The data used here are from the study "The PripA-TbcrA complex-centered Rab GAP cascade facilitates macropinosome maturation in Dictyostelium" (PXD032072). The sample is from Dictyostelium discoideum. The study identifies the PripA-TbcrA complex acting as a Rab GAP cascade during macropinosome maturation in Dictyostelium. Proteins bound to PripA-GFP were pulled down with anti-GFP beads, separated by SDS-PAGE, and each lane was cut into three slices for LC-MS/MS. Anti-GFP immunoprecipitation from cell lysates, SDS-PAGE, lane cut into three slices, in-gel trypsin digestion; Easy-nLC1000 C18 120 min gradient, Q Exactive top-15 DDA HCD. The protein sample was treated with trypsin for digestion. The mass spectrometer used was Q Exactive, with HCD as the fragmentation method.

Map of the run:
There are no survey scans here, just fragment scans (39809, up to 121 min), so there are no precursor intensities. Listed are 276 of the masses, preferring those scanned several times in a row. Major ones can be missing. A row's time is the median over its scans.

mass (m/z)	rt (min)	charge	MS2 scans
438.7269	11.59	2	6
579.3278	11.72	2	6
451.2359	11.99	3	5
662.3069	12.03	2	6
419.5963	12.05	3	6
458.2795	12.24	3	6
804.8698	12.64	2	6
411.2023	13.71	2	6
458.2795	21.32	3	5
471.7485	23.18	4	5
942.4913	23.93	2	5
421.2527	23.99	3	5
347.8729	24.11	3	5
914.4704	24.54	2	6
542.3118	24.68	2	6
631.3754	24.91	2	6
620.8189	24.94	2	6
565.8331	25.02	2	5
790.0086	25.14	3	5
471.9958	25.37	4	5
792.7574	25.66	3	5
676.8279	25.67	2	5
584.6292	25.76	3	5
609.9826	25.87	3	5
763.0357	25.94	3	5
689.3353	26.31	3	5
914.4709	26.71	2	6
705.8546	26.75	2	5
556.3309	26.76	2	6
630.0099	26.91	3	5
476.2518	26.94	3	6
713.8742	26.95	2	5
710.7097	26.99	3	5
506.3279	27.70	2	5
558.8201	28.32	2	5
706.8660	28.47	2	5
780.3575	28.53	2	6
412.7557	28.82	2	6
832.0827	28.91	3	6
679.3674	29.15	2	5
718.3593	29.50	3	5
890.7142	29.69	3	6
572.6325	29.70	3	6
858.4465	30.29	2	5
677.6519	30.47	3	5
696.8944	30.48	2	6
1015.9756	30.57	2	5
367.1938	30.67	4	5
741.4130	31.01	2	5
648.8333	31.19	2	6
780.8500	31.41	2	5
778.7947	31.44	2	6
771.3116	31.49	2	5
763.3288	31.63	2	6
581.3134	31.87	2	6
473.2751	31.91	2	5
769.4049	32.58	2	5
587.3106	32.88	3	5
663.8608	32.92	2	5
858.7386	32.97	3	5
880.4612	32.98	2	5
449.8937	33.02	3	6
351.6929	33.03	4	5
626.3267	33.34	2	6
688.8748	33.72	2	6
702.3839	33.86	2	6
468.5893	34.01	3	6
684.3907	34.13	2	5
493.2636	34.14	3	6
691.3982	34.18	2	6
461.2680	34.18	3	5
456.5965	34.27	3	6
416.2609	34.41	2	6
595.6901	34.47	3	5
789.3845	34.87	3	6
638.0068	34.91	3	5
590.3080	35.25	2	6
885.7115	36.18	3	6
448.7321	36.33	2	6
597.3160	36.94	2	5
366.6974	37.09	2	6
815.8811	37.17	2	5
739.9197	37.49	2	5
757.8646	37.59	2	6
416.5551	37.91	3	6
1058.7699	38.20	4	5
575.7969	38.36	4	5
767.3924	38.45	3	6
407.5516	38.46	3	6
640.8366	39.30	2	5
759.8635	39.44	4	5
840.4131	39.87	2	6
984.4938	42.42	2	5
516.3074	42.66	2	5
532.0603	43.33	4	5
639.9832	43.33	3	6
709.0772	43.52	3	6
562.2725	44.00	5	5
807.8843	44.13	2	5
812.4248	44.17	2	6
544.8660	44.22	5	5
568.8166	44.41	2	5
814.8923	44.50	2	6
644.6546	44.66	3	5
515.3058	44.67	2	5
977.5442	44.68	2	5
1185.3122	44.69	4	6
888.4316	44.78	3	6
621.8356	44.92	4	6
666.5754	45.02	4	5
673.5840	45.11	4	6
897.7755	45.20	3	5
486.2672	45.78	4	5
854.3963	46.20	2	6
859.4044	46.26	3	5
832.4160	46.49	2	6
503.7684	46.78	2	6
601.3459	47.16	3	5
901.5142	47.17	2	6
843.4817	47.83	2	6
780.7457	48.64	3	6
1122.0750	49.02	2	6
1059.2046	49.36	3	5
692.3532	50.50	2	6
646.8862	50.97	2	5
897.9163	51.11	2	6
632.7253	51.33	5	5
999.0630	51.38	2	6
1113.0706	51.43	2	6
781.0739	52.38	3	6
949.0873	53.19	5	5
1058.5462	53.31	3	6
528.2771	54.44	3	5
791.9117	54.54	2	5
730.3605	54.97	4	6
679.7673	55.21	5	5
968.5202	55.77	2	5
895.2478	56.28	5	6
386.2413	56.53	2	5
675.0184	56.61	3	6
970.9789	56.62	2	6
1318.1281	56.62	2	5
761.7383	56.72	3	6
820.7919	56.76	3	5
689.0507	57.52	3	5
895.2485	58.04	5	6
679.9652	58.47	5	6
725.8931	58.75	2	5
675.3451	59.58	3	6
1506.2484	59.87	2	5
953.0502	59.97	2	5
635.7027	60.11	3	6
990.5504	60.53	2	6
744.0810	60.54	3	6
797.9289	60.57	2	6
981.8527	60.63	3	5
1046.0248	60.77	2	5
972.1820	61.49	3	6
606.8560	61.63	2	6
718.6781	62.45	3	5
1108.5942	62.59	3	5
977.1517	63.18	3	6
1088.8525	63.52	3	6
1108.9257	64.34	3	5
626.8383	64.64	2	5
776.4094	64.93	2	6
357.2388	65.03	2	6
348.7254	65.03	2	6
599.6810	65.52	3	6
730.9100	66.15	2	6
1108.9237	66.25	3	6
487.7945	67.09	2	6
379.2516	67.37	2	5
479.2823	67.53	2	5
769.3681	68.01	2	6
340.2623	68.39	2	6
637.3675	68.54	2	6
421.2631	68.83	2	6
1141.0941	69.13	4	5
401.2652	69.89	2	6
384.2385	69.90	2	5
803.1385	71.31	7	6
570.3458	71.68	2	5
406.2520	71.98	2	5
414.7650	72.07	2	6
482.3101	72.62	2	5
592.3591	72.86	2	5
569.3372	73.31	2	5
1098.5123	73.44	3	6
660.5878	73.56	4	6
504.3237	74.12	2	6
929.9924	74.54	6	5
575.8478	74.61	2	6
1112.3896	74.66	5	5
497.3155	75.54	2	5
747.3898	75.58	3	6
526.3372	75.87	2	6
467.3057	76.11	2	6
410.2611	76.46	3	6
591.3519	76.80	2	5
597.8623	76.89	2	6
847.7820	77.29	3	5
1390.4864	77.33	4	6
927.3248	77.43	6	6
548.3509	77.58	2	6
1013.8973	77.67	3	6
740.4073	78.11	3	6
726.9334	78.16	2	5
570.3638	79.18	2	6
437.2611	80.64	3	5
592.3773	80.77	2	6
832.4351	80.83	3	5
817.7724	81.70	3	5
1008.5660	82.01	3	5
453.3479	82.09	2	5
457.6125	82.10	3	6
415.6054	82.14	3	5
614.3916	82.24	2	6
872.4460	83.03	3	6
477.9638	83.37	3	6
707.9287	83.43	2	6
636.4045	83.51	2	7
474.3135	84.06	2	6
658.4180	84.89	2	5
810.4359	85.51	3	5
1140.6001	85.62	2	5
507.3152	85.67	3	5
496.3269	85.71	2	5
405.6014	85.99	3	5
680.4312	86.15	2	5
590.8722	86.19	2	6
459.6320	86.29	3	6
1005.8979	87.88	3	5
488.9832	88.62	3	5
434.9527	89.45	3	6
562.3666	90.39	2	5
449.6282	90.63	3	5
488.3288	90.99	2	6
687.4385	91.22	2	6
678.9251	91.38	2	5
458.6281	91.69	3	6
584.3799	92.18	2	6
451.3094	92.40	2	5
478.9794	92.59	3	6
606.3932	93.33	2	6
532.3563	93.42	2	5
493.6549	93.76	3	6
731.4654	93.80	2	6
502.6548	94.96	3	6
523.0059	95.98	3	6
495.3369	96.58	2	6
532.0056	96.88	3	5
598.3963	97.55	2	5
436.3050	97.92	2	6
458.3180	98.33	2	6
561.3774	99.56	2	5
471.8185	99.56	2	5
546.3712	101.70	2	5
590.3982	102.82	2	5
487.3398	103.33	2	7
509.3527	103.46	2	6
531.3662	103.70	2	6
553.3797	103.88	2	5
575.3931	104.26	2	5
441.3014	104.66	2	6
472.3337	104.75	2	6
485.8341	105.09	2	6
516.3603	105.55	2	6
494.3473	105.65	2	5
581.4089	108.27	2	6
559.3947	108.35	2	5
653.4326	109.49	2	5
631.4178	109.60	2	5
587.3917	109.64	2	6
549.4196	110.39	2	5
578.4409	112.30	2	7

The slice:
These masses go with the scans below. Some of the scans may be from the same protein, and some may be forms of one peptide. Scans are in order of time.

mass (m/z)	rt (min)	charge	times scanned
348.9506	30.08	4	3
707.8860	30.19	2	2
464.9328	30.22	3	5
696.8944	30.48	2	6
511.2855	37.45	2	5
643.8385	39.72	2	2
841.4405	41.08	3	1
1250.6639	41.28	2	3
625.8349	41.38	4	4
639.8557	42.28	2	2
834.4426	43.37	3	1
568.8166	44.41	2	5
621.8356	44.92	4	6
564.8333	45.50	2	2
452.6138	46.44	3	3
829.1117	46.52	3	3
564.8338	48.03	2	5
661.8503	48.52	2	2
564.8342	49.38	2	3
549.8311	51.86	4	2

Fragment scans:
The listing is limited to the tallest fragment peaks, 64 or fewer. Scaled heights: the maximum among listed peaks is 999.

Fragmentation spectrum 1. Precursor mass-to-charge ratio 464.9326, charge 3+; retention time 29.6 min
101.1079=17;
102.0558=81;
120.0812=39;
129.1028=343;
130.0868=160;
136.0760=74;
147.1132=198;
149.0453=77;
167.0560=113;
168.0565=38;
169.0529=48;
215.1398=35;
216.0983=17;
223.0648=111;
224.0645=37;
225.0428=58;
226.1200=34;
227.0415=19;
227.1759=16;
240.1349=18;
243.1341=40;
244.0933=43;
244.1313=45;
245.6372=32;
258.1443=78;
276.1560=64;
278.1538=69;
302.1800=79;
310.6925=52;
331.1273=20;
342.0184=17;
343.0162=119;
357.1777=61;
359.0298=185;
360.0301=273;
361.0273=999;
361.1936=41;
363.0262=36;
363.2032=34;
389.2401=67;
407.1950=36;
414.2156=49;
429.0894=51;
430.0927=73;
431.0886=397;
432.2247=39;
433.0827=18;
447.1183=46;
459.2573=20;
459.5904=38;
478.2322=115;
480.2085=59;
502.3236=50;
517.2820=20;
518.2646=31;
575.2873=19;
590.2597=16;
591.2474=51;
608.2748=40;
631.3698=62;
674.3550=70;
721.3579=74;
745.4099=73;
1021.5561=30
Putative IDs:
- KDKYINELLEK, 99%
From: PH domain-containing protein DDB_G0275795 (DDB_G0275795, Q1ZXL0)
Marked peaks:
- y1+, 147.1132
- y2+, 276.1560
- y3+, 389.2401
- y4+, 502.3236
- y5+, 631.3698
- y6+, 745.4099
- y8+, 1021.5561
- b2+, 244.1313
- y1-H2O+, 129.1028
- y1-NH3+, 130.0868
- y2-H2O+, 258.1443
- b2-H2O+, 226.1200
- b4-H2O+, 517.2820
- b4-NH3+, 518.2646
- a1+, 101.1079
- prec-NH3+++, 459.2573
- imm. E, 102.0558
- imm. Y, 136.0760

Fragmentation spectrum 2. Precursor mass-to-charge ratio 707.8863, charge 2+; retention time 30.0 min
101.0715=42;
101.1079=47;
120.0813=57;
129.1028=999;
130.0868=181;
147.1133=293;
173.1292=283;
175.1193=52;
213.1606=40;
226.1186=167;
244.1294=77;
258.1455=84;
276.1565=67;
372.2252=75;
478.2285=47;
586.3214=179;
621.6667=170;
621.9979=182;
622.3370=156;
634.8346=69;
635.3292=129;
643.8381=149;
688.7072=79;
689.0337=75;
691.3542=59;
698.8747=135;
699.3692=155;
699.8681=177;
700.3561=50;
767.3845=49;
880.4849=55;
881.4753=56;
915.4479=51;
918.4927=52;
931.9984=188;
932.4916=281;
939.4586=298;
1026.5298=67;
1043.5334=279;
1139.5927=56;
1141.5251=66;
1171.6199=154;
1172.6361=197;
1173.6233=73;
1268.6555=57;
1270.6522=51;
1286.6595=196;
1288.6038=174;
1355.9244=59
Relative to scan 1, the neutral mass is about 21.98 Da heavier. Recurring here: scan 1's b2+, y1+ and y2+. Shifted by that mass: that scan's y6+ to 767.3845, y8+ to 1043.5334.
Putative IDs:
- KDKYINELLEK, carrying a sodium ion in place of a proton (+21.982 Da) at an undetermined site, 90%
From: PH domain-containing protein DDB_G0275795 (DDB_G0275795, Q1ZXL0)
Marked peaks:
- y1+, 147.1133
- y2+, 276.1565
- y6+, 767.3845
- y7+, 880.4849
- y8+, 1043.5334
- y9+, 1171.6199
- y9++, 586.3214
- y10+, 1286.6595
- y10++, 643.8381
- b2+, 244.1294
- b3+, 372.2252
- b8+, 1026.5298
- b9+, 1139.5927
- b10+, 1268.6555
- b10++, 634.8346
- y1-H2O+, 129.1028
- y1-NH3+, 130.0868
- y2-H2O+, 258.1455
- y5-H2O+, 635.3292
- b2-H2O+, 226.1186
- a1+, 101.1079
- prec-H2O++, 698.8747
- prec-NH3++, 699.3692
- prec-NH3++ iso1, 699.8681

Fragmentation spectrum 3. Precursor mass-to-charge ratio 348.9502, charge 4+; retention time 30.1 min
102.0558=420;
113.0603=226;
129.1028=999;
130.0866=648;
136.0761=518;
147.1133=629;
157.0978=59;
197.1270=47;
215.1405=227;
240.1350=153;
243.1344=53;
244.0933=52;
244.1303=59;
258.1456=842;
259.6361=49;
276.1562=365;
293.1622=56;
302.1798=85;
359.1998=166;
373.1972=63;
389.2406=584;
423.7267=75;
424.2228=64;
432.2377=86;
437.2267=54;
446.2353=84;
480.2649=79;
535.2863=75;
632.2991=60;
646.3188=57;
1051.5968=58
Same neutral mass as scan 1, at another charge and at about the same time. Recurring here: that scan's b2+, y1+, y2+ and y3+.
Putative IDs:
- KDKYINELLEK, 99%
From: PH domain-containing protein DDB_G0275795 (DDB_G0275795, Q1ZXL0)
Marked peaks:
- y1+, 147.1133
- y2+, 276.1562
- y3+, 389.2406
- b2+, 244.1303
- b4+, 535.2863
- b7++, 446.2353
- y1-H2O+, 129.1028
- y1-NH3+, 130.0866
- y2-H2O+, 258.1456
- b4-NH3++, 259.6361
- b6-NH3++, 373.1972
- b7-H2O++, 437.2267
- int(EL-CO), 215.1405
- int(EL), 243.1344
- int(NE), 244.0933
- imm. E, 102.0558
- imm. Y, 136.0761

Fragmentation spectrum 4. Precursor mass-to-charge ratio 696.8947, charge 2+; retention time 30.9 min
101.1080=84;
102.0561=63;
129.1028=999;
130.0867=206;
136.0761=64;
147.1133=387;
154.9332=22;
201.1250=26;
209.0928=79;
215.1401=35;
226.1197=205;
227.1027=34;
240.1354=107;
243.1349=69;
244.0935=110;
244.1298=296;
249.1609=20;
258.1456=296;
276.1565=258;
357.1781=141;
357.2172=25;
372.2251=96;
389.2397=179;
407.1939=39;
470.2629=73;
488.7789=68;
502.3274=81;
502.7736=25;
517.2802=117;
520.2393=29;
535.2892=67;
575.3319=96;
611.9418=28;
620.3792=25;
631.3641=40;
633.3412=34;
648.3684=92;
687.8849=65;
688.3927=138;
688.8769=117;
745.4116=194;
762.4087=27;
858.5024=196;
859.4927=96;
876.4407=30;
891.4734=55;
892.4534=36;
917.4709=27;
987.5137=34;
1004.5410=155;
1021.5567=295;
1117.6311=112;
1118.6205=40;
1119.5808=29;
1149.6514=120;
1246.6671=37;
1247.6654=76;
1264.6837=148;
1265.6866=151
Same neutral mass as scan 1, at another charge. Recurring here: that scan's b2+, y1+, y2+, y3+, y4+, y5+, y6+ and y8+.
Putative IDs:
- KDKYINELLEK, 99%
From: PH domain-containing protein DDB_G0275795 (DDB_G0275795, Q1ZXL0)
Marked peaks:
- y1+, 147.1133
- y2+, 276.1565
- y3+, 389.2397
- y4+, 502.3274
- y5+, 631.3641
- y6+, 745.4116
- y7+, 858.5024
- y8+, 1021.5567
- y9+, 1149.6514
- y9++, 575.3319
- y10+, 1264.6837
- b2+, 244.1298
- b3+, 372.2251
- b4+, 535.2892
- b5+, 648.3684
- b6+, 762.4087
- b7+, 891.4734
- b8+, 1004.5410
- b8++, 502.7736
- b9+, 1117.6311
- b10+, 1246.6671
- y1-H2O+, 129.1028
- y1-NH3+, 130.0867
- y2-H2O+, 258.1456
- y10-NH3+, 1247.6654
- b2-H2O+, 226.1197
- b2-NH3+, 227.1027
- b4-H2O+, 517.2802
- b8-NH3+, 987.5137
- a1+, 101.1080
- a5+, 620.3792
- prec-H2O++, 687.8849
- int(EL-CO), 215.1401
- int(EL), 243.1349
- int(NE), 244.0935
- int(INE), 357.1781
- int(DKY), 407.1939
- int(INEL), 470.2629
- int(YINE), 520.2393
- imm. E, 102.0561
- imm. Y, 136.0761
- y10+ iso1, 1265.6866

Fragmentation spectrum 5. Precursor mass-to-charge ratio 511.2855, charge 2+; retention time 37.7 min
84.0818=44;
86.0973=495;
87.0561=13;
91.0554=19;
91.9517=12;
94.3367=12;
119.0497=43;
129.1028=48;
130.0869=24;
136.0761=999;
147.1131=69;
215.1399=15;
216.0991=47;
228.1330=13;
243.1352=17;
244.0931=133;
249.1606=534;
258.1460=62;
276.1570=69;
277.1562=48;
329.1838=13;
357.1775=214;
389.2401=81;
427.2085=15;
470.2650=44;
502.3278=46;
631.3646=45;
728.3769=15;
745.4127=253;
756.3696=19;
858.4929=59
Against scan 3, this peptide measures about 371.22 Da lighter. The peaks in common include scan 3's y1+, y2+ and y3+.
Putative IDs:
- YINELLEK, 99%
From: PH domain-containing protein DDB_G0275795 (DDB_G0275795, Q1ZXL0)
Marked peaks:
- y1+, 147.1131
- y2+, 276.1570
- y3+, 389.2401
- y4+, 502.3278
- y5+, 631.3646
- y6+, 745.4127
- y7+, 858.4929
- b2+, 277.1562
- y1-H2O+, 129.1028
- y1-NH3+, 130.0869
- y2-H2O+, 258.1460
- y6-NH3+, 728.3769
- a2+, 249.1606
- int(EL-CO), 215.1399
- int(NE-CO), 216.0991
- int(IN), 228.1330
- int(EL), 243.1352
- int(NE), 244.0931
- int(INE), 357.1775
- int(INEL), 470.2650
- imm. K-NH3, 84.0818
- imm. L/I, 86.0973
- imm. N, 87.0561
- imm. Y, 136.0761

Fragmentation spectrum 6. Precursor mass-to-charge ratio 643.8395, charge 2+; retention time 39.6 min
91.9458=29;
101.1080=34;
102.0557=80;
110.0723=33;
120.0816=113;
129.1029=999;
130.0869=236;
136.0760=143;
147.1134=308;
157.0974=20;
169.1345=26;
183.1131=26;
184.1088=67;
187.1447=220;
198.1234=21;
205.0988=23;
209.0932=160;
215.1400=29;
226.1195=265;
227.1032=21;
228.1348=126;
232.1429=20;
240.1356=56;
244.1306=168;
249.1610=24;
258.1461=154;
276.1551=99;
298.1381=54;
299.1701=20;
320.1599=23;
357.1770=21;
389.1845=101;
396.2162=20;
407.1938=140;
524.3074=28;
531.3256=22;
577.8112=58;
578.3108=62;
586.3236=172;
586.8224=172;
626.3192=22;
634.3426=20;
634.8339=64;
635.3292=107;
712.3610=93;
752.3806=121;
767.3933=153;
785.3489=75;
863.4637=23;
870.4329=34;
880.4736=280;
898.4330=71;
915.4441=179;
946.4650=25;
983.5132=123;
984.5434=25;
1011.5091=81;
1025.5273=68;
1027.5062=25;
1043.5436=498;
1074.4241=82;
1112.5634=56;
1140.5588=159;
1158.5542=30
Compared with scan 2, the neutral mass is about 128.09 Da lighter. Recurring here: scan 2's y1+, y2+, y6+, y7+, y8+ and y9++. Moved by the same mass: that scan's b3+ to 244.1306 (b2+ here), b8+ to 898.4330 (b7+ here), b9+ to 1011.5091 (b8+ here), b10+ to 1140.5588 (b9+ here).
Putative IDs:
- DKYINELLEK with a sodium ion in place of a proton (+21.982 Da) (unlocalised), 90%
From: PH domain-containing protein DDB_G0275795 (DDB_G0275795, Q1ZXL0)
Marked peaks:
- y1+, 147.1134
- y2+, 276.1551
- y6+, 767.3933
- y7+, 880.4736
- y8+, 1043.5436
- y9++, 586.3236
- b2+, 244.1306
- b3+, 407.1938
- b6+, 785.3489
- b7+, 898.4330
- b8+, 1011.5091
- b9+, 1140.5588
- y1-H2O+, 129.1029
- y1-NH3+, 130.0869
- y2-H2O+, 258.1461
- y8-H2O+, 1025.5273
- y9-NH3++, 577.8112
- b2-H2O+, 226.1195
- b2-NH3+, 227.1032
- b3-H2O+, 389.1845
- a7+, 870.4329
- a9+, 1112.5634
- prec-H2O++, 634.8339
- prec-NH3++, 635.3292
- int(IN), 228.1348
- imm. K, 101.1080
- imm. E, 102.0557
- imm. Y, 136.0760
- y9-NH3++ iso1, 578.3108
- y9++ iso1, 586.8224

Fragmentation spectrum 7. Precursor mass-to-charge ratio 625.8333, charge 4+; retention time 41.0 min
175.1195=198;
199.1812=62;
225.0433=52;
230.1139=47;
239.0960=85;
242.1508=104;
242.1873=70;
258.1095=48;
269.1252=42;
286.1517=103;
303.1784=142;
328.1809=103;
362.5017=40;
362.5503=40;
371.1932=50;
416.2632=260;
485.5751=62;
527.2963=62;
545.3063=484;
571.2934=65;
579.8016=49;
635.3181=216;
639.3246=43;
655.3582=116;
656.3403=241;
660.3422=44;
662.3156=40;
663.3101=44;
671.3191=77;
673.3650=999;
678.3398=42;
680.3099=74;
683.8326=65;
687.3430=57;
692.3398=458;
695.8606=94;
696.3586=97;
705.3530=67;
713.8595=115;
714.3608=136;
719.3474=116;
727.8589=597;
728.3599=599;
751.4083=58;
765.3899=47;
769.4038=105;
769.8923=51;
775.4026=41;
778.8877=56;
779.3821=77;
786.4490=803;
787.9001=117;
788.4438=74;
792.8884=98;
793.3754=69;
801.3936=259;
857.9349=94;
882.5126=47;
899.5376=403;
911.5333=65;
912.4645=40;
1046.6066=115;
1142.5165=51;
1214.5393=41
Putative IDs:
- IKESM[Oxidation]VAHQTQNAFLLQEIQR, 99%
From: PH domain-containing protein DDB_G0275795 (DDB_G0275795, Q1ZXL0)
Marked peaks:
- y1+, 175.1195
- y2+, 303.1784
- y3+, 416.2632
- y4+, 545.3063
- y5+, 673.3650
- y6+, 786.4490
- y7+, 899.5376
- y8+, 1046.6066
- b2+, 242.1873
- b7+, 775.4026
- b8+, 912.4645
- b10++, 571.2934
- b11++, 635.3181
- b12++, 692.3398
- b13++, 727.8589
- b13+++, 485.5751
- b14++, 801.3936
- b15++, 857.9349
- y2-NH3+, 286.1517
- y4-H2O+, 527.2963
- y5-H2O+, 655.3582
- y5-NH3+, 656.3403
- y5-H2O++, 328.1809
- y7-NH3+, 882.5126
- b6-NH3+, 687.3430
- b12-NH3++, 683.8326
- b13-NH3++, 719.3474
- int(QT), 230.1139
- int(LQ), 242.1508
- int(QE), 258.1095
- int(LQE), 371.1932
- b13++ iso1, 728.3599

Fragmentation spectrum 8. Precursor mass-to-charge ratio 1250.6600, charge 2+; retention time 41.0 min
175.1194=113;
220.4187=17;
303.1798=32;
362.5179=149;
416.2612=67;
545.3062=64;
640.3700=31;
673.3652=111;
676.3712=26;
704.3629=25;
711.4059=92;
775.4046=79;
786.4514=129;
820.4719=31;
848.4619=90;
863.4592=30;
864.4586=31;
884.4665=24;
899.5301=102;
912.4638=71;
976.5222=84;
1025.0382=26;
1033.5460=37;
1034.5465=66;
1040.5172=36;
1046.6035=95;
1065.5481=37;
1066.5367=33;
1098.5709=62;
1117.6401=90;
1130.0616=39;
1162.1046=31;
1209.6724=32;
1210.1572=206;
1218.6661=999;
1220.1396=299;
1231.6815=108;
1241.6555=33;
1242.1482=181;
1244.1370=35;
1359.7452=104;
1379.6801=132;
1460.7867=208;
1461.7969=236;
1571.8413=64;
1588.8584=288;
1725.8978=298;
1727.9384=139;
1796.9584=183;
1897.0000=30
The same neutral mass as scan 7, in a different charge state and at about the same time. Recurring here: scan 7's y1+, y2+, y3+, y4+, y5+, y6+, y7+ and y8+.
Putative IDs:
- IKESM[Oxidation]VAHQTQNAFLLQEIQR, 99%
From: PH domain-containing protein DDB_G0275795 (DDB_G0275795, Q1ZXL0)
Marked peaks:
- y1+, 175.1194
- y2+, 303.1798
- y3+, 416.2612
- y4+, 545.3062
- y5+, 673.3652
- y6+, 786.4514
- y7+, 899.5301
- y8+, 1046.6035
- y9+, 1117.6401
- y10+, 1231.6815
- y11+, 1359.7452
- y12+, 1460.7867
- y13+, 1588.8584
- y14+, 1725.8978
- y14++, 863.4592
- y15+, 1796.9584
- y18++, 1065.5481
- y19++, 1130.0616
- b6+, 704.3629
- b7+, 775.4046
- b8+, 912.4638
- b9+, 1040.5172
- y13-NH3+, 1571.8413
- y18-CH4SO++, 1033.5460
- b6-CH4SO+, 640.3700
- b7-CH4SO+, 711.4059
- b8-CH4SO+, 848.4619
- b9-CH4SO+, 976.5222
- a6+, 676.3712
- a8+, 884.4665
- prec-H2O++, 1241.6555
- prec-NH3++, 1242.1482
- y12+ iso1, 1461.7969

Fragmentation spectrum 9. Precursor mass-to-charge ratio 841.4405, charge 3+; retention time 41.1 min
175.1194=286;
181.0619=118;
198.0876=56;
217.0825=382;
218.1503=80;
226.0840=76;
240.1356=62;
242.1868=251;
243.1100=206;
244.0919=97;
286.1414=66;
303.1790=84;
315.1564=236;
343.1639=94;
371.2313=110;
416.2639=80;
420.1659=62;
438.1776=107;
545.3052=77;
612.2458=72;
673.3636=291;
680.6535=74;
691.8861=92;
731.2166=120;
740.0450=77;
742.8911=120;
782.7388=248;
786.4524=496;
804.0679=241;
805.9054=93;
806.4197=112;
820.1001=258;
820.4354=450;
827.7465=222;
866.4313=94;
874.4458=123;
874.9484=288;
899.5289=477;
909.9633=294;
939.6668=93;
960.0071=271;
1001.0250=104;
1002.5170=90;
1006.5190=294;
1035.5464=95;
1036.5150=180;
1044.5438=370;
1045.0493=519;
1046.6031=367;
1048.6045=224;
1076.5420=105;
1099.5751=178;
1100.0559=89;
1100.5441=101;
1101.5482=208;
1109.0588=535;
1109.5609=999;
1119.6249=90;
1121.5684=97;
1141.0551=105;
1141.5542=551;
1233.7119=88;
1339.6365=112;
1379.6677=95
Putative IDs: no peptide assigned

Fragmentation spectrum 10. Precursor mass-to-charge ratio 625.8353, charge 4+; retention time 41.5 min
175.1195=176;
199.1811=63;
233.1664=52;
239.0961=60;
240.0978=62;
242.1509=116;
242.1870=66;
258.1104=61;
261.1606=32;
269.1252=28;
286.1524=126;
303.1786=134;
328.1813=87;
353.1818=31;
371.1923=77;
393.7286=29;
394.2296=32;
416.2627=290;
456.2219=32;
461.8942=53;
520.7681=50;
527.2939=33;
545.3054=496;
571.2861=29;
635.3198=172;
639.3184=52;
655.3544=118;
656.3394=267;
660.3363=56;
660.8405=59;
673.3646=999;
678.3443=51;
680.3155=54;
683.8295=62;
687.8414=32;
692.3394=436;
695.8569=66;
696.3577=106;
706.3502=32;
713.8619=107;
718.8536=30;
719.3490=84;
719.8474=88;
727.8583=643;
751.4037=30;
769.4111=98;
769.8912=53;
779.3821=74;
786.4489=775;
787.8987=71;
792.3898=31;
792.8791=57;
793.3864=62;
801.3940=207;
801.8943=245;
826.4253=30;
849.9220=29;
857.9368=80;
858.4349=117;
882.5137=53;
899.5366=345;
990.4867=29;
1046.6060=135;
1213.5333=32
The same neutral mass as scan 8, in a different charge state. The peaks in common include that scan's y1+, y2+, y3+, y4+, y5+, y6+, y7+ and y8+.
Putative IDs:
- IKESM[Oxidation]VAHQTQNAFLLQEIQR, 99%
From: PH domain-containing protein DDB_G0275795 (DDB_G0275795, Q1ZXL0)
Marked peaks:
- y1+, 175.1195
- y2+, 303.1786
- y3+, 416.2627
- y4+, 545.3054
- y5+, 673.3646
- y6+, 786.4489
- y6++, 393.7286
- y7+, 899.5366
- y8+, 1046.6060
- b2+, 242.1870
- b9++, 520.7681
- b10++, 571.2861
- b11++, 635.3198
- b12++, 692.3394
- b12+++, 461.8942
- b13++, 727.8583
- b14++, 801.3940
- b15++, 857.9368
- y2-NH3+, 286.1524
- y4-H2O+, 527.2939
- y5-H2O+, 655.3544
- y5-NH3+, 656.3394
- y5-H2O++, 328.1813
- y7-NH3+, 882.5137
- b12-NH3++, 683.8295
- b13-H2O++, 718.8536
- b13-NH3++, 719.3490
- b14-H2O++, 792.3898
- b14-NH3++, 792.8791
- int(FL-CO), 233.1664
- int(QE-H2O), 240.0978
- int(LQ), 242.1509
- int(QE), 258.1104
- int(FL), 261.1606
- int(LQE-H2O), 353.1818
- int(LQE), 371.1923
- b13-NH3++ iso1, 719.8474
- b14-NH3++ iso1, 793.3864
- b14++ iso1, 801.8943
- b15++ iso1, 858.4349

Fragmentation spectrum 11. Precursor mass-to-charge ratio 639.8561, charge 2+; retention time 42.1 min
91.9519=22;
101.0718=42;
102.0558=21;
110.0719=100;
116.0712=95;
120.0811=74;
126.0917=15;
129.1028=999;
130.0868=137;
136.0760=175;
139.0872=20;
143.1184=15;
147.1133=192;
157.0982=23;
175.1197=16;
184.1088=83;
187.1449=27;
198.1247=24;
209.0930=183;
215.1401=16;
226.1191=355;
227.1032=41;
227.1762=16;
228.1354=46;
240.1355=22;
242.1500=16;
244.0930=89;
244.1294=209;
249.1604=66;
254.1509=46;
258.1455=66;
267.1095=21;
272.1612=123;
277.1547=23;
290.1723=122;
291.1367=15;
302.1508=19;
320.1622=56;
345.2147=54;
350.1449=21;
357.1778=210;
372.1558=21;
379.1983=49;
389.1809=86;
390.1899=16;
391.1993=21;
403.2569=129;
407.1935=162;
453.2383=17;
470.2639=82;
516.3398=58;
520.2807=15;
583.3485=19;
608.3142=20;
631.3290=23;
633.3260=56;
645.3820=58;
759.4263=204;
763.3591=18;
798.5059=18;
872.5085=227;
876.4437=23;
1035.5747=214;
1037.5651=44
Compared with scan 6, this peptide measures about 7.97 Da lighter. Shared peaks include that scan's b2+, b3+ and y1+. Shifted by that mass: that scan's y6+ to 759.4263, y7+ to 872.5085, y8+ to 1035.5747.
Putative IDs:
- DKYINELLE[Methyl]K, 90%
From: PH domain-containing protein DDB_G0275795 (DDB_G0275795, Q1ZXL0)
Marked peaks:
- y1+, 147.1133
- y2+, 290.1723
- y3+, 403.2569
- y4+, 516.3398
- y5+, 645.3820
- y6+, 759.4263
- y7+, 872.5085
- y8+, 1035.5747
- b2+, 244.1294
- b3+, 407.1935
- b4+, 520.2807
- b6+, 763.3591
- b7+, 876.4437
- y1-H2O+, 129.1028
- y1-NH3+, 130.0868
- y2-H2O+, 272.1612
- b2-H2O+, 226.1191
- b2-NH3+, 227.1032
- b3-H2O+, 389.1809
- a3+, 379.1983
- int(LL), 227.1762
- int(IN), 228.1354
- int(NE), 244.0930
- int(YI-CO), 249.1604
- int(YI), 277.1547
- int(INE), 357.1778
- int(YIN), 391.1993
- int(INEL), 470.2639
- imm. E, 102.0558
- imm. Y, 136.0760

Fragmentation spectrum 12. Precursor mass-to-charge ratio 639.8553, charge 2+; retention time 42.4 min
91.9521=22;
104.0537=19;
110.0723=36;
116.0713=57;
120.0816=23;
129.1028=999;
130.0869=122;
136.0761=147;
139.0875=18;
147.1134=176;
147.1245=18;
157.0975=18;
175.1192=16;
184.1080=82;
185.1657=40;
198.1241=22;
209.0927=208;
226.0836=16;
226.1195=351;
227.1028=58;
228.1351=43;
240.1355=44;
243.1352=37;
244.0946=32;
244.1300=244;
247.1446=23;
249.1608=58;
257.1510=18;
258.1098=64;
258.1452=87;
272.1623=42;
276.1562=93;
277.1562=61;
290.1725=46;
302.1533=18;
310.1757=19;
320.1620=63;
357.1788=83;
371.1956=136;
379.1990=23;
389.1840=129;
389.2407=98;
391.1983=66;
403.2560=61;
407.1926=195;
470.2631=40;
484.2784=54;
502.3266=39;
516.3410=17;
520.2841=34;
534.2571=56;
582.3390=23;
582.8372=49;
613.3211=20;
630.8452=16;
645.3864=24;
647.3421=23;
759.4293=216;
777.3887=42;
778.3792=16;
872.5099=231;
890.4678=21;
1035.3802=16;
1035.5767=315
Same precursor as scan 11 and at about the same time. A modification may sit on another residue here, which would move the fragments between the two sites. Recurring here: scan 11's b2+, b3+, b4+, y1+, y5+, y6+, y7+ and y8+.
Putative IDs:
- DKYINE[Methyl]LLEK, 90%
From: PH domain-containing protein DDB_G0275795 (DDB_G0275795, Q1ZXL0)
Marked peaks:
- y1+, 147.1134
- y2+, 276.1562
- y3+, 389.2407
- y4+, 502.3266
- y5+, 645.3864
- y6+, 759.4293
- y7+, 872.5099
- y8+, 1035.5767
- y9++, 582.3390
- b2+, 244.1300
- b3+, 407.1926
- b4+, 520.2841
- b6+, 777.3887
- b7+, 890.4678
- y1-H2O+, 129.1028
- y1-NH3+, 130.0869
- y2-H2O+, 258.1452
- b2-H2O+, 226.1195
- b2-NH3+, 227.1028
- b3-H2O+, 389.1840
- a3+, 379.1990
- prec-H2O++, 630.8452
- int(IN), 228.1351
- int(LE), 243.1352
- int(YI-CO), 249.1608
- int(E[Methyl]L), 257.1510
- int(NE[Methyl]), 258.1098
- int(YI), 277.1562
- int(INE[Methyl]), 371.1956
- int(YIN), 391.1983
- int(INE[Methyl]L), 484.2784
- int(YINE[Methyl]), 534.2571
- imm. Y, 136.0761

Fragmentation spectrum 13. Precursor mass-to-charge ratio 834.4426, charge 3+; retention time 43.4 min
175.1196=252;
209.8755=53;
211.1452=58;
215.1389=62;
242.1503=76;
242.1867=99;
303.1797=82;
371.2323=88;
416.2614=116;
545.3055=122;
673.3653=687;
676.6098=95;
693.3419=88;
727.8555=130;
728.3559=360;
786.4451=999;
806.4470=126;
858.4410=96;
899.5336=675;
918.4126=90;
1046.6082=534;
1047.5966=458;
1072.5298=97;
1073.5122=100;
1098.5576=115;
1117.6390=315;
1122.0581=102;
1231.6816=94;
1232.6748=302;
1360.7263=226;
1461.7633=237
Relative to scan 10, this peptide measures about 0.99 Da heavier. Shared peaks include scan 10's y1+, y2+, y3+, y4+, y5+, y6+, y7+ and y8+. Shifted by that mass, divided by the ion's charge: scan 10's b13++ to 728.3559, b15++ to 858.4410.
Putative IDs:
- IKESM[Oxidation]VAHQTQN[Deamidated]AFLLQEIQR, 60%
- IKESM[Oxidation]VAHQTQ[Deamidated]NAFLLQEIQR, 25%
- IKESM[Oxidation]VAHQTQNAFLLQEIQR as its M+1 isotope, 10%
From: PH domain-containing protein DDB_G0275795 (DDB_G0275795, Q1ZXL0)
Marked peaks for the leading candidate:
- y1+, 175.1196
- y2+, 303.1797
- y3+, 416.2614
- y4+, 545.3055
- y5+, 673.3653
- y6+, 786.4451
- y7+, 899.5336
- y8+, 1046.6082
- y9+, 1117.6390
- y10+, 1232.6748
- y11+, 1360.7263
- y12+, 1461.7633
- b2+, 242.1867
- b3+, 371.2323
- b13++, 728.3559
- b15++, 858.4410
- y19-NH3++, 1122.0581
- int(LQ), 242.1503

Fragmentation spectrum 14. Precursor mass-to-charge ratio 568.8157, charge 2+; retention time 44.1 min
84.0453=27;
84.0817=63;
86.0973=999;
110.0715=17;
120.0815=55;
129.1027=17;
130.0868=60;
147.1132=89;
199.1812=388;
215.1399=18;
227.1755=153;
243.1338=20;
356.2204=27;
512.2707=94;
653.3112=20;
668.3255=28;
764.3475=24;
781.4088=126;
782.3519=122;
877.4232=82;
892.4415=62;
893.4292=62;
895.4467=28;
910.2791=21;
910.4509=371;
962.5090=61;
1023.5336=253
Putative IDs:
- ILELEEQLK with a sodium ion in place of a proton (+21.982 Da); the site is not settled, 90%
From: PH domain-containing protein DDB_G0275795 (DDB_G0275795, Q1ZXL0)
Marked peaks:
- y1+, 147.1132
- y5+, 668.3255
- y6+, 781.4088
- y7+, 910.4509
- y8+, 1023.5336
- y8++, 512.2707
- b2+, 227.1755
- b3+, 356.2204
- b7+, 877.4232
- y1-H2O+, 129.1027
- y1-NH3+, 130.0868
- y7-H2O+, 892.4415
- y7-NH3+, 893.4292
- a2+, 199.1812
- int(LE-CO), 215.1399
- int(LE), 243.1338
- imm. E-H2O, 84.0453
- imm. K-NH3, 84.0817
- imm. L/I, 86.0973

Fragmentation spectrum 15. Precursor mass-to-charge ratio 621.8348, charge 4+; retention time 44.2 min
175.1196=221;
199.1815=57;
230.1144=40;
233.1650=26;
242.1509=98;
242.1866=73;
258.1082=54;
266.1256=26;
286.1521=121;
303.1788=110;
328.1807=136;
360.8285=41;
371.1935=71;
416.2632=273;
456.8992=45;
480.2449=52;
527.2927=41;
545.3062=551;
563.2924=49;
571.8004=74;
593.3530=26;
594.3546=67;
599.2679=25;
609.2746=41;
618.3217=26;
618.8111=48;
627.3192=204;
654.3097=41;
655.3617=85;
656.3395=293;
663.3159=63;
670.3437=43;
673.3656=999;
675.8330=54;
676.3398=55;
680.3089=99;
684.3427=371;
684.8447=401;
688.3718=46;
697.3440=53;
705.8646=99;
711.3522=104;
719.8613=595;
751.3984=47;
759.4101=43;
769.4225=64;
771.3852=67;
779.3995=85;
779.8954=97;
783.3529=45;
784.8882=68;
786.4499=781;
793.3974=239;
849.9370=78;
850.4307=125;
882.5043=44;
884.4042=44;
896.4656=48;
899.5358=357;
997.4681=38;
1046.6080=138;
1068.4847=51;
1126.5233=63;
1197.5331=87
Compared with scan 7, this peptide measures about 15.99 Da lighter. The peaks in common include scan 7's y1+, y2+, y3+, y4+, y5+, y6+, y7+ and y8+. Shifted by that mass, divided by the ion's charge: scan 7's b7+ to 759.4101, b8+ to 896.4656, b10++ to 563.2924, b11++ to 627.3192, b12++ to 684.3427.
Putative IDs:
- IKESMVAHQTQNAFLLQEIQR, 99%
From: PH domain-containing protein DDB_G0275795 (DDB_G0275795, Q1ZXL0)
Marked peaks:
- y1+, 175.1196
- y2+, 303.1788
- y3+, 416.2632
- y4+, 545.3062
- y5+, 673.3656
- y6+, 786.4499
- y7+, 899.5358
- y8+, 1046.6080
- b2+, 242.1866
- b6+, 688.3718
- b7+, 759.4101
- b8+, 896.4656
- b10++, 563.2924
- b11++, 627.3192
- b12++, 684.3427
- b13++, 719.8613
- b13+++, 480.2449
- b14++, 793.3974
- b15++, 849.9370
- y2-NH3+, 286.1521
- y4-H2O+, 527.2927
- y5-NH3+, 656.3395
- y5-H2O++, 328.1807
- y6-NH3+, 769.4225
- y7-NH3+, 882.5043
- b11-H2O++, 618.3217
- b11-NH3++, 618.8111
- b12-NH3++, 675.8330
- b13-NH3++, 711.3522
- b14-NH3++, 784.8882
- int(QT), 230.1144
- int(LQ), 242.1509
- int(QE), 258.1082
- int(HQ), 266.1256
- int(LQE), 371.1935
- b12-NH3++ iso1, 676.3398
- b12++ iso1, 684.8447

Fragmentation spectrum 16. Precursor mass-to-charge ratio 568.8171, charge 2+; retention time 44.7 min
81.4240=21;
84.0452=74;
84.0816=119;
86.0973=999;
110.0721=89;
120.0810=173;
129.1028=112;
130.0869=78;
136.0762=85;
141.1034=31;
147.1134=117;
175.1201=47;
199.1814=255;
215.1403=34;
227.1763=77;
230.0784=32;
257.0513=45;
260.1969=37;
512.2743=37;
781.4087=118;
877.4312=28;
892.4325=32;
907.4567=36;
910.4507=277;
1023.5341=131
The same precursor as scan 14. Shared peaks include scan 14's b2+, b7+, y1+, y6+, y7+, y8+ and y8++.
Putative IDs:
- ILELEEQLK and a sodium ion in place of a proton (+21.982 Da), position not fixed by the fragments, 90%
From: PH domain-containing protein DDB_G0275795 (DDB_G0275795, Q1ZXL0)
Marked peaks:
- y1+, 147.1134
- y2+, 260.1969
- y6+, 781.4087
- y7+, 910.4507
- y8+, 1023.5341
- y8++, 512.2743
- b2+, 227.1763
- b7+, 877.4312
- y1-H2O+, 129.1028
- y1-NH3+, 130.0869
- a2+, 199.1814
- imm. E-H2O, 84.0452
- imm. K-NH3, 84.0816
- imm. L/I, 86.0973

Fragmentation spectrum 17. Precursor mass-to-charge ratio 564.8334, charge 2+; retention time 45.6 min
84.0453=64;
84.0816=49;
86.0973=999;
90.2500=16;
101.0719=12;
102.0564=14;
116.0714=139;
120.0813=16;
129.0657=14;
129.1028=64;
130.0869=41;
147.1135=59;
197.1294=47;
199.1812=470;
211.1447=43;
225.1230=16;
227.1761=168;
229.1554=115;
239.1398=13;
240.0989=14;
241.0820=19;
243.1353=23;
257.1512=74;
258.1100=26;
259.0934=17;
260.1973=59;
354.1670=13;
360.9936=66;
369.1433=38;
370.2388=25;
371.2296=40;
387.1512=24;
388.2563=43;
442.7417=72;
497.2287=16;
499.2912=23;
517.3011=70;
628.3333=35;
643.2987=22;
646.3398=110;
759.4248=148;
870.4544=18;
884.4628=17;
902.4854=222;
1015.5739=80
Relative to scan 14, the neutral mass is about 7.96 Da lighter. Recurring here: scan 14's b2+ and y1+. Moved by the same mass: that scan's y7+ to 902.4854, y8+ to 1015.5739.
Putative IDs:
- ILE[Methyl]LEEQLK, 90%
From: PH domain-containing protein DDB_G0275795 (DDB_G0275795, Q1ZXL0)
Marked peaks:
- y1+, 147.1135
- y2+, 260.1973
- y3+, 388.2563
- y4+, 517.3011
- y5+, 646.3398
- y6+, 759.4248
- y7+, 902.4854
- y8+, 1015.5739
- b2+, 227.1761
- b3+, 370.2388
- y1-H2O+, 129.1028
- y1-NH3+, 130.0869
- y3-NH3+, 371.2296
- y4-H2O+, 499.2912
- y5-H2O+, 628.3333
- y7-H2O+, 884.4628
- y7-H2O++, 442.7417
- a2+, 199.1812
- int(LE-H2O), 225.1230
- int(LE[Methyl]-CO), 229.1554
- int(LE[Methyl]-H2O), 239.1398
- int(EQ-H2O), 240.0989
- int(EE-H2O), 241.0820
- int(LE), 243.1353
- int(LE[Methyl]), 257.1512
- int(EQ), 258.1100
- int(EE), 259.0934
- int(EEQ-H2O), 369.1433
- int(EEQ), 387.1512
- imm. E-H2O, 84.0453
- imm. K-NH3, 84.0816
- imm. L/I, 86.0973
- imm. Q, 101.0719
- imm. E, 102.0564

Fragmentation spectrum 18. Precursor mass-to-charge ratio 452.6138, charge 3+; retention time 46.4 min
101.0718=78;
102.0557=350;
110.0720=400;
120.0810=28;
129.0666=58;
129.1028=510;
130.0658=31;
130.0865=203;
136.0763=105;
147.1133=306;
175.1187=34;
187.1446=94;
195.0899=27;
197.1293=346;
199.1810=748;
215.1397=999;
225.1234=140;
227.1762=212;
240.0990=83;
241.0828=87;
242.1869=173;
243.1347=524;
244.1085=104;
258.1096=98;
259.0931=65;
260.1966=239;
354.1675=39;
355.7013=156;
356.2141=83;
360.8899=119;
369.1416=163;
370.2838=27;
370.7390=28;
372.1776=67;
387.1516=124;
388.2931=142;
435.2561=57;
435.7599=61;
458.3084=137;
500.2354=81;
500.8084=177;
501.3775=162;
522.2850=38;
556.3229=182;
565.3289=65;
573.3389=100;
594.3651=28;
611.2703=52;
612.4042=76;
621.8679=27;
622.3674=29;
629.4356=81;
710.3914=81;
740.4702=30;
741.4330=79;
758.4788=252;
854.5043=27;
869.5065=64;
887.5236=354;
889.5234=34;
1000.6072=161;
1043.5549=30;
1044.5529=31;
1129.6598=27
Against scan 16, the neutral mass is about 219.20 Da heavier. The peaks in common include scan 16's b2+, y1+ and y2+. Shifted by that mass, divided by the ion's charge: scan 16's y6+ to 1000.6072 (y8+ here), y7+ to 1129.6598 (y9+ here), y8++ to 621.8679 (y10++ here).
Putative IDs:
- ILELEEQLKLK, 99%
From: PH domain-containing protein DDB_G0275795 (DDB_G0275795, Q1ZXL0)
Marked peaks:
- y1+, 147.1133
- y2+, 260.1966
- y3+, 388.2931
- y4+, 501.3775
- y5+, 629.4356
- y6+, 758.4788
- y7+, 887.5236
- y8+, 1000.6072
- y8++, 500.8084
- y9+, 1129.6598
- y9++, 565.3289
- y10++, 621.8679
- b2+, 227.1762
- y1-H2O+, 129.1028
- y1-NH3+, 130.0865
- y2-H2O+, 242.1869
- y3-H2O+, 370.2838
- y5-NH3+, 612.4042
- y6-H2O+, 740.4702
- y6-H2O++, 370.7390
- y7-H2O+, 869.5065
- y7-H2O++, 435.2561
- y9-H2O++, 556.3229
- a2+, 199.1810
- int(ELE-H2O), 354.1675
- int(EEQ-H2O), 369.1416
- int(ELE), 372.1776
- int(EEQ), 387.1516
- int(LEEQ), 500.2354
- imm. Q, 101.0718
- imm. E, 102.0557
- y7-H2O++ iso1, 435.7599
- y10++ iso1, 622.3674

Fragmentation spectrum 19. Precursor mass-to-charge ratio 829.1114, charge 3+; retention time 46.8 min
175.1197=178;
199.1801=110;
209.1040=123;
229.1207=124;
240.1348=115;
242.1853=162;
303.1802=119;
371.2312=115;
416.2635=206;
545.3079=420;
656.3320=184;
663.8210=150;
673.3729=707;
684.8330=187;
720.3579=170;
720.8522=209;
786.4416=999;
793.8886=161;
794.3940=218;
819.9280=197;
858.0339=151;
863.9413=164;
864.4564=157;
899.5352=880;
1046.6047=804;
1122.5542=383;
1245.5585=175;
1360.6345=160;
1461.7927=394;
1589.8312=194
Putative IDs:
- IKESMVAHQTQN[Deamidated]AFLLQEIQR, 40%
- IKESMVAHQTQ[Deamidated]NAFLLQEIQR, 35%
- IKESMVAHQ[Deamidated]TQNAFLLQEIQR, 20%
Too few site-determining ions to place the modification firmly.
From: PH domain-containing protein DDB_G0275795 (DDB_G0275795, Q1ZXL0)
Marked peaks for the leading candidate:
- y1+, 175.1197
- y2+, 303.1802
- y3+, 416.2635
- y4+, 545.3079
- y5+, 673.3729
- y6+, 786.4416
- y7+, 899.5352
- y8+, 1046.6047
- y12+, 1461.7927
- y13+, 1589.8312
- y14++, 863.9413
- y19++, 1122.5542
- b2+, 242.1853
- b3+, 371.2312
- b12++, 684.8330
- b13++, 720.3579
- b14++, 793.8886
- y5-NH3+, 656.3320
- int(AH), 209.1040
- b14++ iso1, 794.3940

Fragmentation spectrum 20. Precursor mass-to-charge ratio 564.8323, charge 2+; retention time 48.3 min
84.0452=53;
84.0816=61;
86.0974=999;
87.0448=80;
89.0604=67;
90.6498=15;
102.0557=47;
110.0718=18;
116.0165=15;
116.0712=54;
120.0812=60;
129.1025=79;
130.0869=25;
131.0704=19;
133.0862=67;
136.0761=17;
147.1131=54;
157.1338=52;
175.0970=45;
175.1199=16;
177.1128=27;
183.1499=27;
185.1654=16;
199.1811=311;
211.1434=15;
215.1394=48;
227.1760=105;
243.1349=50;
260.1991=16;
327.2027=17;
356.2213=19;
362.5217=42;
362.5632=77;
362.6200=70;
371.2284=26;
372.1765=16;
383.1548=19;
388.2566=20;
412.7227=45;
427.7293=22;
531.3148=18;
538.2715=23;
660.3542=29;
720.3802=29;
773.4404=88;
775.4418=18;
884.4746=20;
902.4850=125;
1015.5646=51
Same precursor as scan 17, but 3 min later. A modification may sit on another residue here, which would move the fragments between the two sites. Recurring here: that scan's b2+, y1+, y2+, y3+, y7+ and y8+.
Putative IDs:
- ILELEE[Methyl]QLK, 85%
From: PH domain-containing protein DDB_G0275795 (DDB_G0275795, Q1ZXL0)
Marked peaks:
- y1+, 147.1131
- y2+, 260.1991
- y3+, 388.2566
- y4+, 531.3148
- y5+, 660.3542
- y6+, 773.4404
- y7+, 902.4850
- y8+, 1015.5646
- b2+, 227.1760
- b3+, 356.2213
- y1-H2O+, 129.1025
- y1-NH3+, 130.0869
- y3-NH3+, 371.2284
- y7-H2O+, 884.4746
- a2+, 199.1811
- int(LE-CO), 215.1394
- int(LE), 243.1349
- int(ELE), 372.1765
- imm. E-H2O, 84.0452
- imm. K-NH3, 84.0816
- imm. L/I, 86.0974
- imm. E, 102.0557

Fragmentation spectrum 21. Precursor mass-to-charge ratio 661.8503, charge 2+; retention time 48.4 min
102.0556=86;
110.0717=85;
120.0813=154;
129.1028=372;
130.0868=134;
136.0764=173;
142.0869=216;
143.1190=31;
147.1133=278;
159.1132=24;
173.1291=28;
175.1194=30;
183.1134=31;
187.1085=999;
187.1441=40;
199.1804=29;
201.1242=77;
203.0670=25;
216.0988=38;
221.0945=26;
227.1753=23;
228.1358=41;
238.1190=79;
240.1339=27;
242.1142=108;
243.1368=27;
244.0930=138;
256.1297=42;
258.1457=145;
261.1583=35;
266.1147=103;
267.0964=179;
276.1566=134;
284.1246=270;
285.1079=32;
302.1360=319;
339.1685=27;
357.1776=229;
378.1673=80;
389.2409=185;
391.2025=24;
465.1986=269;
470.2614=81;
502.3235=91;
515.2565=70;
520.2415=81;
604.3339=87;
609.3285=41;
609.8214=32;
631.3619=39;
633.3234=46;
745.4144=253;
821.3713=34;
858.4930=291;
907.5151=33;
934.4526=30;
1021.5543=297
Against scan 6, this peptide measures about 36.02 Da heavier. Recurring here: scan 6's y1+ and y2+. Moved by the same mass, divided by the ion's charge: scan 6's b6+ to 821.3713, b7+ to 934.4526, y9++ to 604.3339.
Putative IDs:
- DK[Carboxymethyl]YINELLEK, 75%
From: PH domain-containing protein DDB_G0275795 (DDB_G0275795, Q1ZXL0), if the peptide is right
Marked peaks:
- y1+, 147.1133
- y2+, 276.1566
- y3+, 389.2409
- y4+, 502.3235
- y5+, 631.3619
- y6+, 745.4144
- y7+, 858.4930
- y8+, 1021.5543
- y9++, 604.3339
- b2+, 302.1360
- b3+, 465.1986
- b6+, 821.3713
- b7+, 934.4526
- y1-H2O+, 129.1028
- y1-NH3+, 130.0868
- y2-H2O+, 258.1457
- b2-H2O+, 284.1246
- b2-NH3+, 285.1079
- int(LL-CO), 199.1804
- int(NE-CO), 216.0988
- int(LL), 227.1753
- int(IN), 228.1358
- int(EL), 243.1368
- int(NE), 244.0930
- int(INE-H2O), 339.1685
- int(INE), 357.1776
- int(INEL), 470.2614
- int(YINE), 520.2415
- imm. E, 102.0556
- imm. Y, 136.0764

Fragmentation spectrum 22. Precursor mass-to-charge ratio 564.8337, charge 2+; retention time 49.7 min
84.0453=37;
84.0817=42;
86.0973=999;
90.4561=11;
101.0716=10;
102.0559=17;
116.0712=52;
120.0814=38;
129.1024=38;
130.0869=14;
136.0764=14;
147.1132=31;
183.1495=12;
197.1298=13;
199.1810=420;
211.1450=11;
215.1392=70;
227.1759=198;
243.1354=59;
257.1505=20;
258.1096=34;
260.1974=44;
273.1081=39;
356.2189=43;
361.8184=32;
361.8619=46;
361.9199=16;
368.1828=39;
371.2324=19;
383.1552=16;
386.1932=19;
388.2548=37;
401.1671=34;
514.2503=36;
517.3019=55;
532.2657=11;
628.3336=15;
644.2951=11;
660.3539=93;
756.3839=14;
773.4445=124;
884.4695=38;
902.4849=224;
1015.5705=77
Same precursor as scan 17, but 4 min later. A modification may sit on another residue here, which would move the fragments between the two sites. The peaks in common include that scan's b2+, y1+, y2+, y3+, y4+, y7+ and y8+.
Putative IDs:
- ILELE[Methyl]EQLK, 85%
From: PH domain-containing protein DDB_G0275795 (DDB_G0275795, Q1ZXL0)
Marked peaks:
- y1+, 147.1132
- y2+, 260.1974
- y3+, 388.2548
- y4+, 517.3019
- y5+, 660.3539
- y6+, 773.4445
- y7+, 902.4849
- y8+, 1015.5705
- b2+, 227.1759
- b3+, 356.2189
- y1-H2O+, 129.1024
- y1-NH3+, 130.0869
- y3-NH3+, 371.2324
- y7-H2O+, 884.4695
- a2+, 199.1810
- int(LE-CO), 215.1392
- int(LE), 243.1354
- int(LE[Methyl]), 257.1505
- int(EQ), 258.1096
- int(E[Methyl]E), 273.1081
- int(ELE[Methyl]-H2O), 368.1828
- int(E[Methyl]EQ-H2O), 383.1552
- int(ELE[Methyl]), 386.1932
- int(E[Methyl]EQ), 401.1671
- int(LE[Methyl]EQ), 514.2503
- imm. E-H2O, 84.0453
- imm. K-NH3, 84.0817
- imm. L/I, 86.0973
- imm. Q, 101.0716
- imm. E, 102.0559

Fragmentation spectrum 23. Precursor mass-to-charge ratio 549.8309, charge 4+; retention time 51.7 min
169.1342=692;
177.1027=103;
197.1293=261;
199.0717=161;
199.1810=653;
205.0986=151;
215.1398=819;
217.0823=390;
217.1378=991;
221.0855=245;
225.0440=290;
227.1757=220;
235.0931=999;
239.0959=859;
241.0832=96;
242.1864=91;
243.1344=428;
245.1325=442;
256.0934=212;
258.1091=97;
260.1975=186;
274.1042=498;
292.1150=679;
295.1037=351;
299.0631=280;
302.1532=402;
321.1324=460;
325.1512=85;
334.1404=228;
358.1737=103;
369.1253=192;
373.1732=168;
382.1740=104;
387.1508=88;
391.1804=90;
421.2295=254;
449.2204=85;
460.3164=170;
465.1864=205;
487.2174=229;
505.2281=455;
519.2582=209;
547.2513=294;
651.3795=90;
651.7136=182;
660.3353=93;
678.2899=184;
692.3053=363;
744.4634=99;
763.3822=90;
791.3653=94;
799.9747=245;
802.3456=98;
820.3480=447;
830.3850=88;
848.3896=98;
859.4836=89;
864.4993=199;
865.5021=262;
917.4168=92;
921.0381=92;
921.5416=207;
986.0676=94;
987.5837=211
Compared with scan 18, the neutral mass is about 840.47 Da heavier. Shared peaks include scan 18's b2+ and y2+. Shifted by that mass, divided by the ion's charge: scan 18's y1+ to 987.5837 (y9+ here), y8++ to 921.0381 (y16++ here).
Putative IDs:
- ILELEEQLKLKDNAVTVIK, 90%
From: PH domain-containing protein DDB_G0275795 (DDB_G0275795, Q1ZXL0)
Marked peaks:
- y2+, 260.1975
- y4+, 460.3164
- y7+, 744.4634
- y8+, 859.4836
- y9+, 987.5837
- y14++, 799.9747
- y15++, 864.4993
- y16++, 921.0381
- b2+, 227.1757
- y2-H2O+, 242.1864
- a2+, 199.1810

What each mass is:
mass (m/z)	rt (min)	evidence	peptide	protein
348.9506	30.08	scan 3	KDKYINELLEK	DDB_G0275795
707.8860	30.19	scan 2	KDKYINELLEK with a sodium ion in place of a proton (+21.982 Da) (unlocalised)	DDB_G0275795
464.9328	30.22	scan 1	KDKYINELLEK	DDB_G0275795
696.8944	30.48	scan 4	KDKYINELLEK	DDB_G0275795
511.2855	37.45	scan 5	YINELLEK	DDB_G0275795
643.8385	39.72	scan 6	DKYINELLEK, carrying a sodium ion in place of a proton (+21.982 Da) at an undetermined site	DDB_G0275795
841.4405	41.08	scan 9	unlabelled	-
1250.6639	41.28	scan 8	IKESM[Oxidation]VAHQTQNAFLLQEIQR	DDB_G0275795
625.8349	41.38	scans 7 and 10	IKESM[Oxidation]VAHQTQNAFLLQEIQR	DDB_G0275795
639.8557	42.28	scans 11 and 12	DKYINELLE[Methyl]K	DDB_G0275795
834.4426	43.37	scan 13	IKESM[Oxidation]VAHQTQN[Deamidated]AFLLQEIQR (modification uncertain)	DDB_G0275795
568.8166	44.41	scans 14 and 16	ILELEEQLK with a sodium ion in place of a proton (+21.982 Da); the site is not settled	DDB_G0275795
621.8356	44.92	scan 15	IKESMVAHQTQNAFLLQEIQR	DDB_G0275795
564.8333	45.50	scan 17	ILE[Methyl]LEEQLK	DDB_G0275795
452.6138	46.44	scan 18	ILELEEQLKLK	DDB_G0275795
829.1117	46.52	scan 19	IKESMVAHQTQN[Deamidated]AFLLQEIQR (site uncertain)	DDB_G0275795
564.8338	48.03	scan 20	ILELEE[Methyl]QLK	DDB_G0275795
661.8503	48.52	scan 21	DK[Carboxymethyl]YINELLEK (uncertain)	DDB_G0275795, if the peptide is right
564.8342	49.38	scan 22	ILELE[Methyl]EQLK	DDB_G0275795
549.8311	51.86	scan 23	ILELEEQLKLKDNAVTVIK	DDB_G0275795

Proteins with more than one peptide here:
- Scans 1, 2, 3, 4, 5, 6, 7, 8, 10, 11, 12, 13, 14, 15, 16, 17, 18, 19, 20, 22 and 23: 7 peptides of PH domain-containing protein DDB_G0275795 (DDB_G0275795, Q1ZXL0). These scans cover residues 604-622, 635-645 and 677-697 of its 808 residues. Scan 21 may belong here too.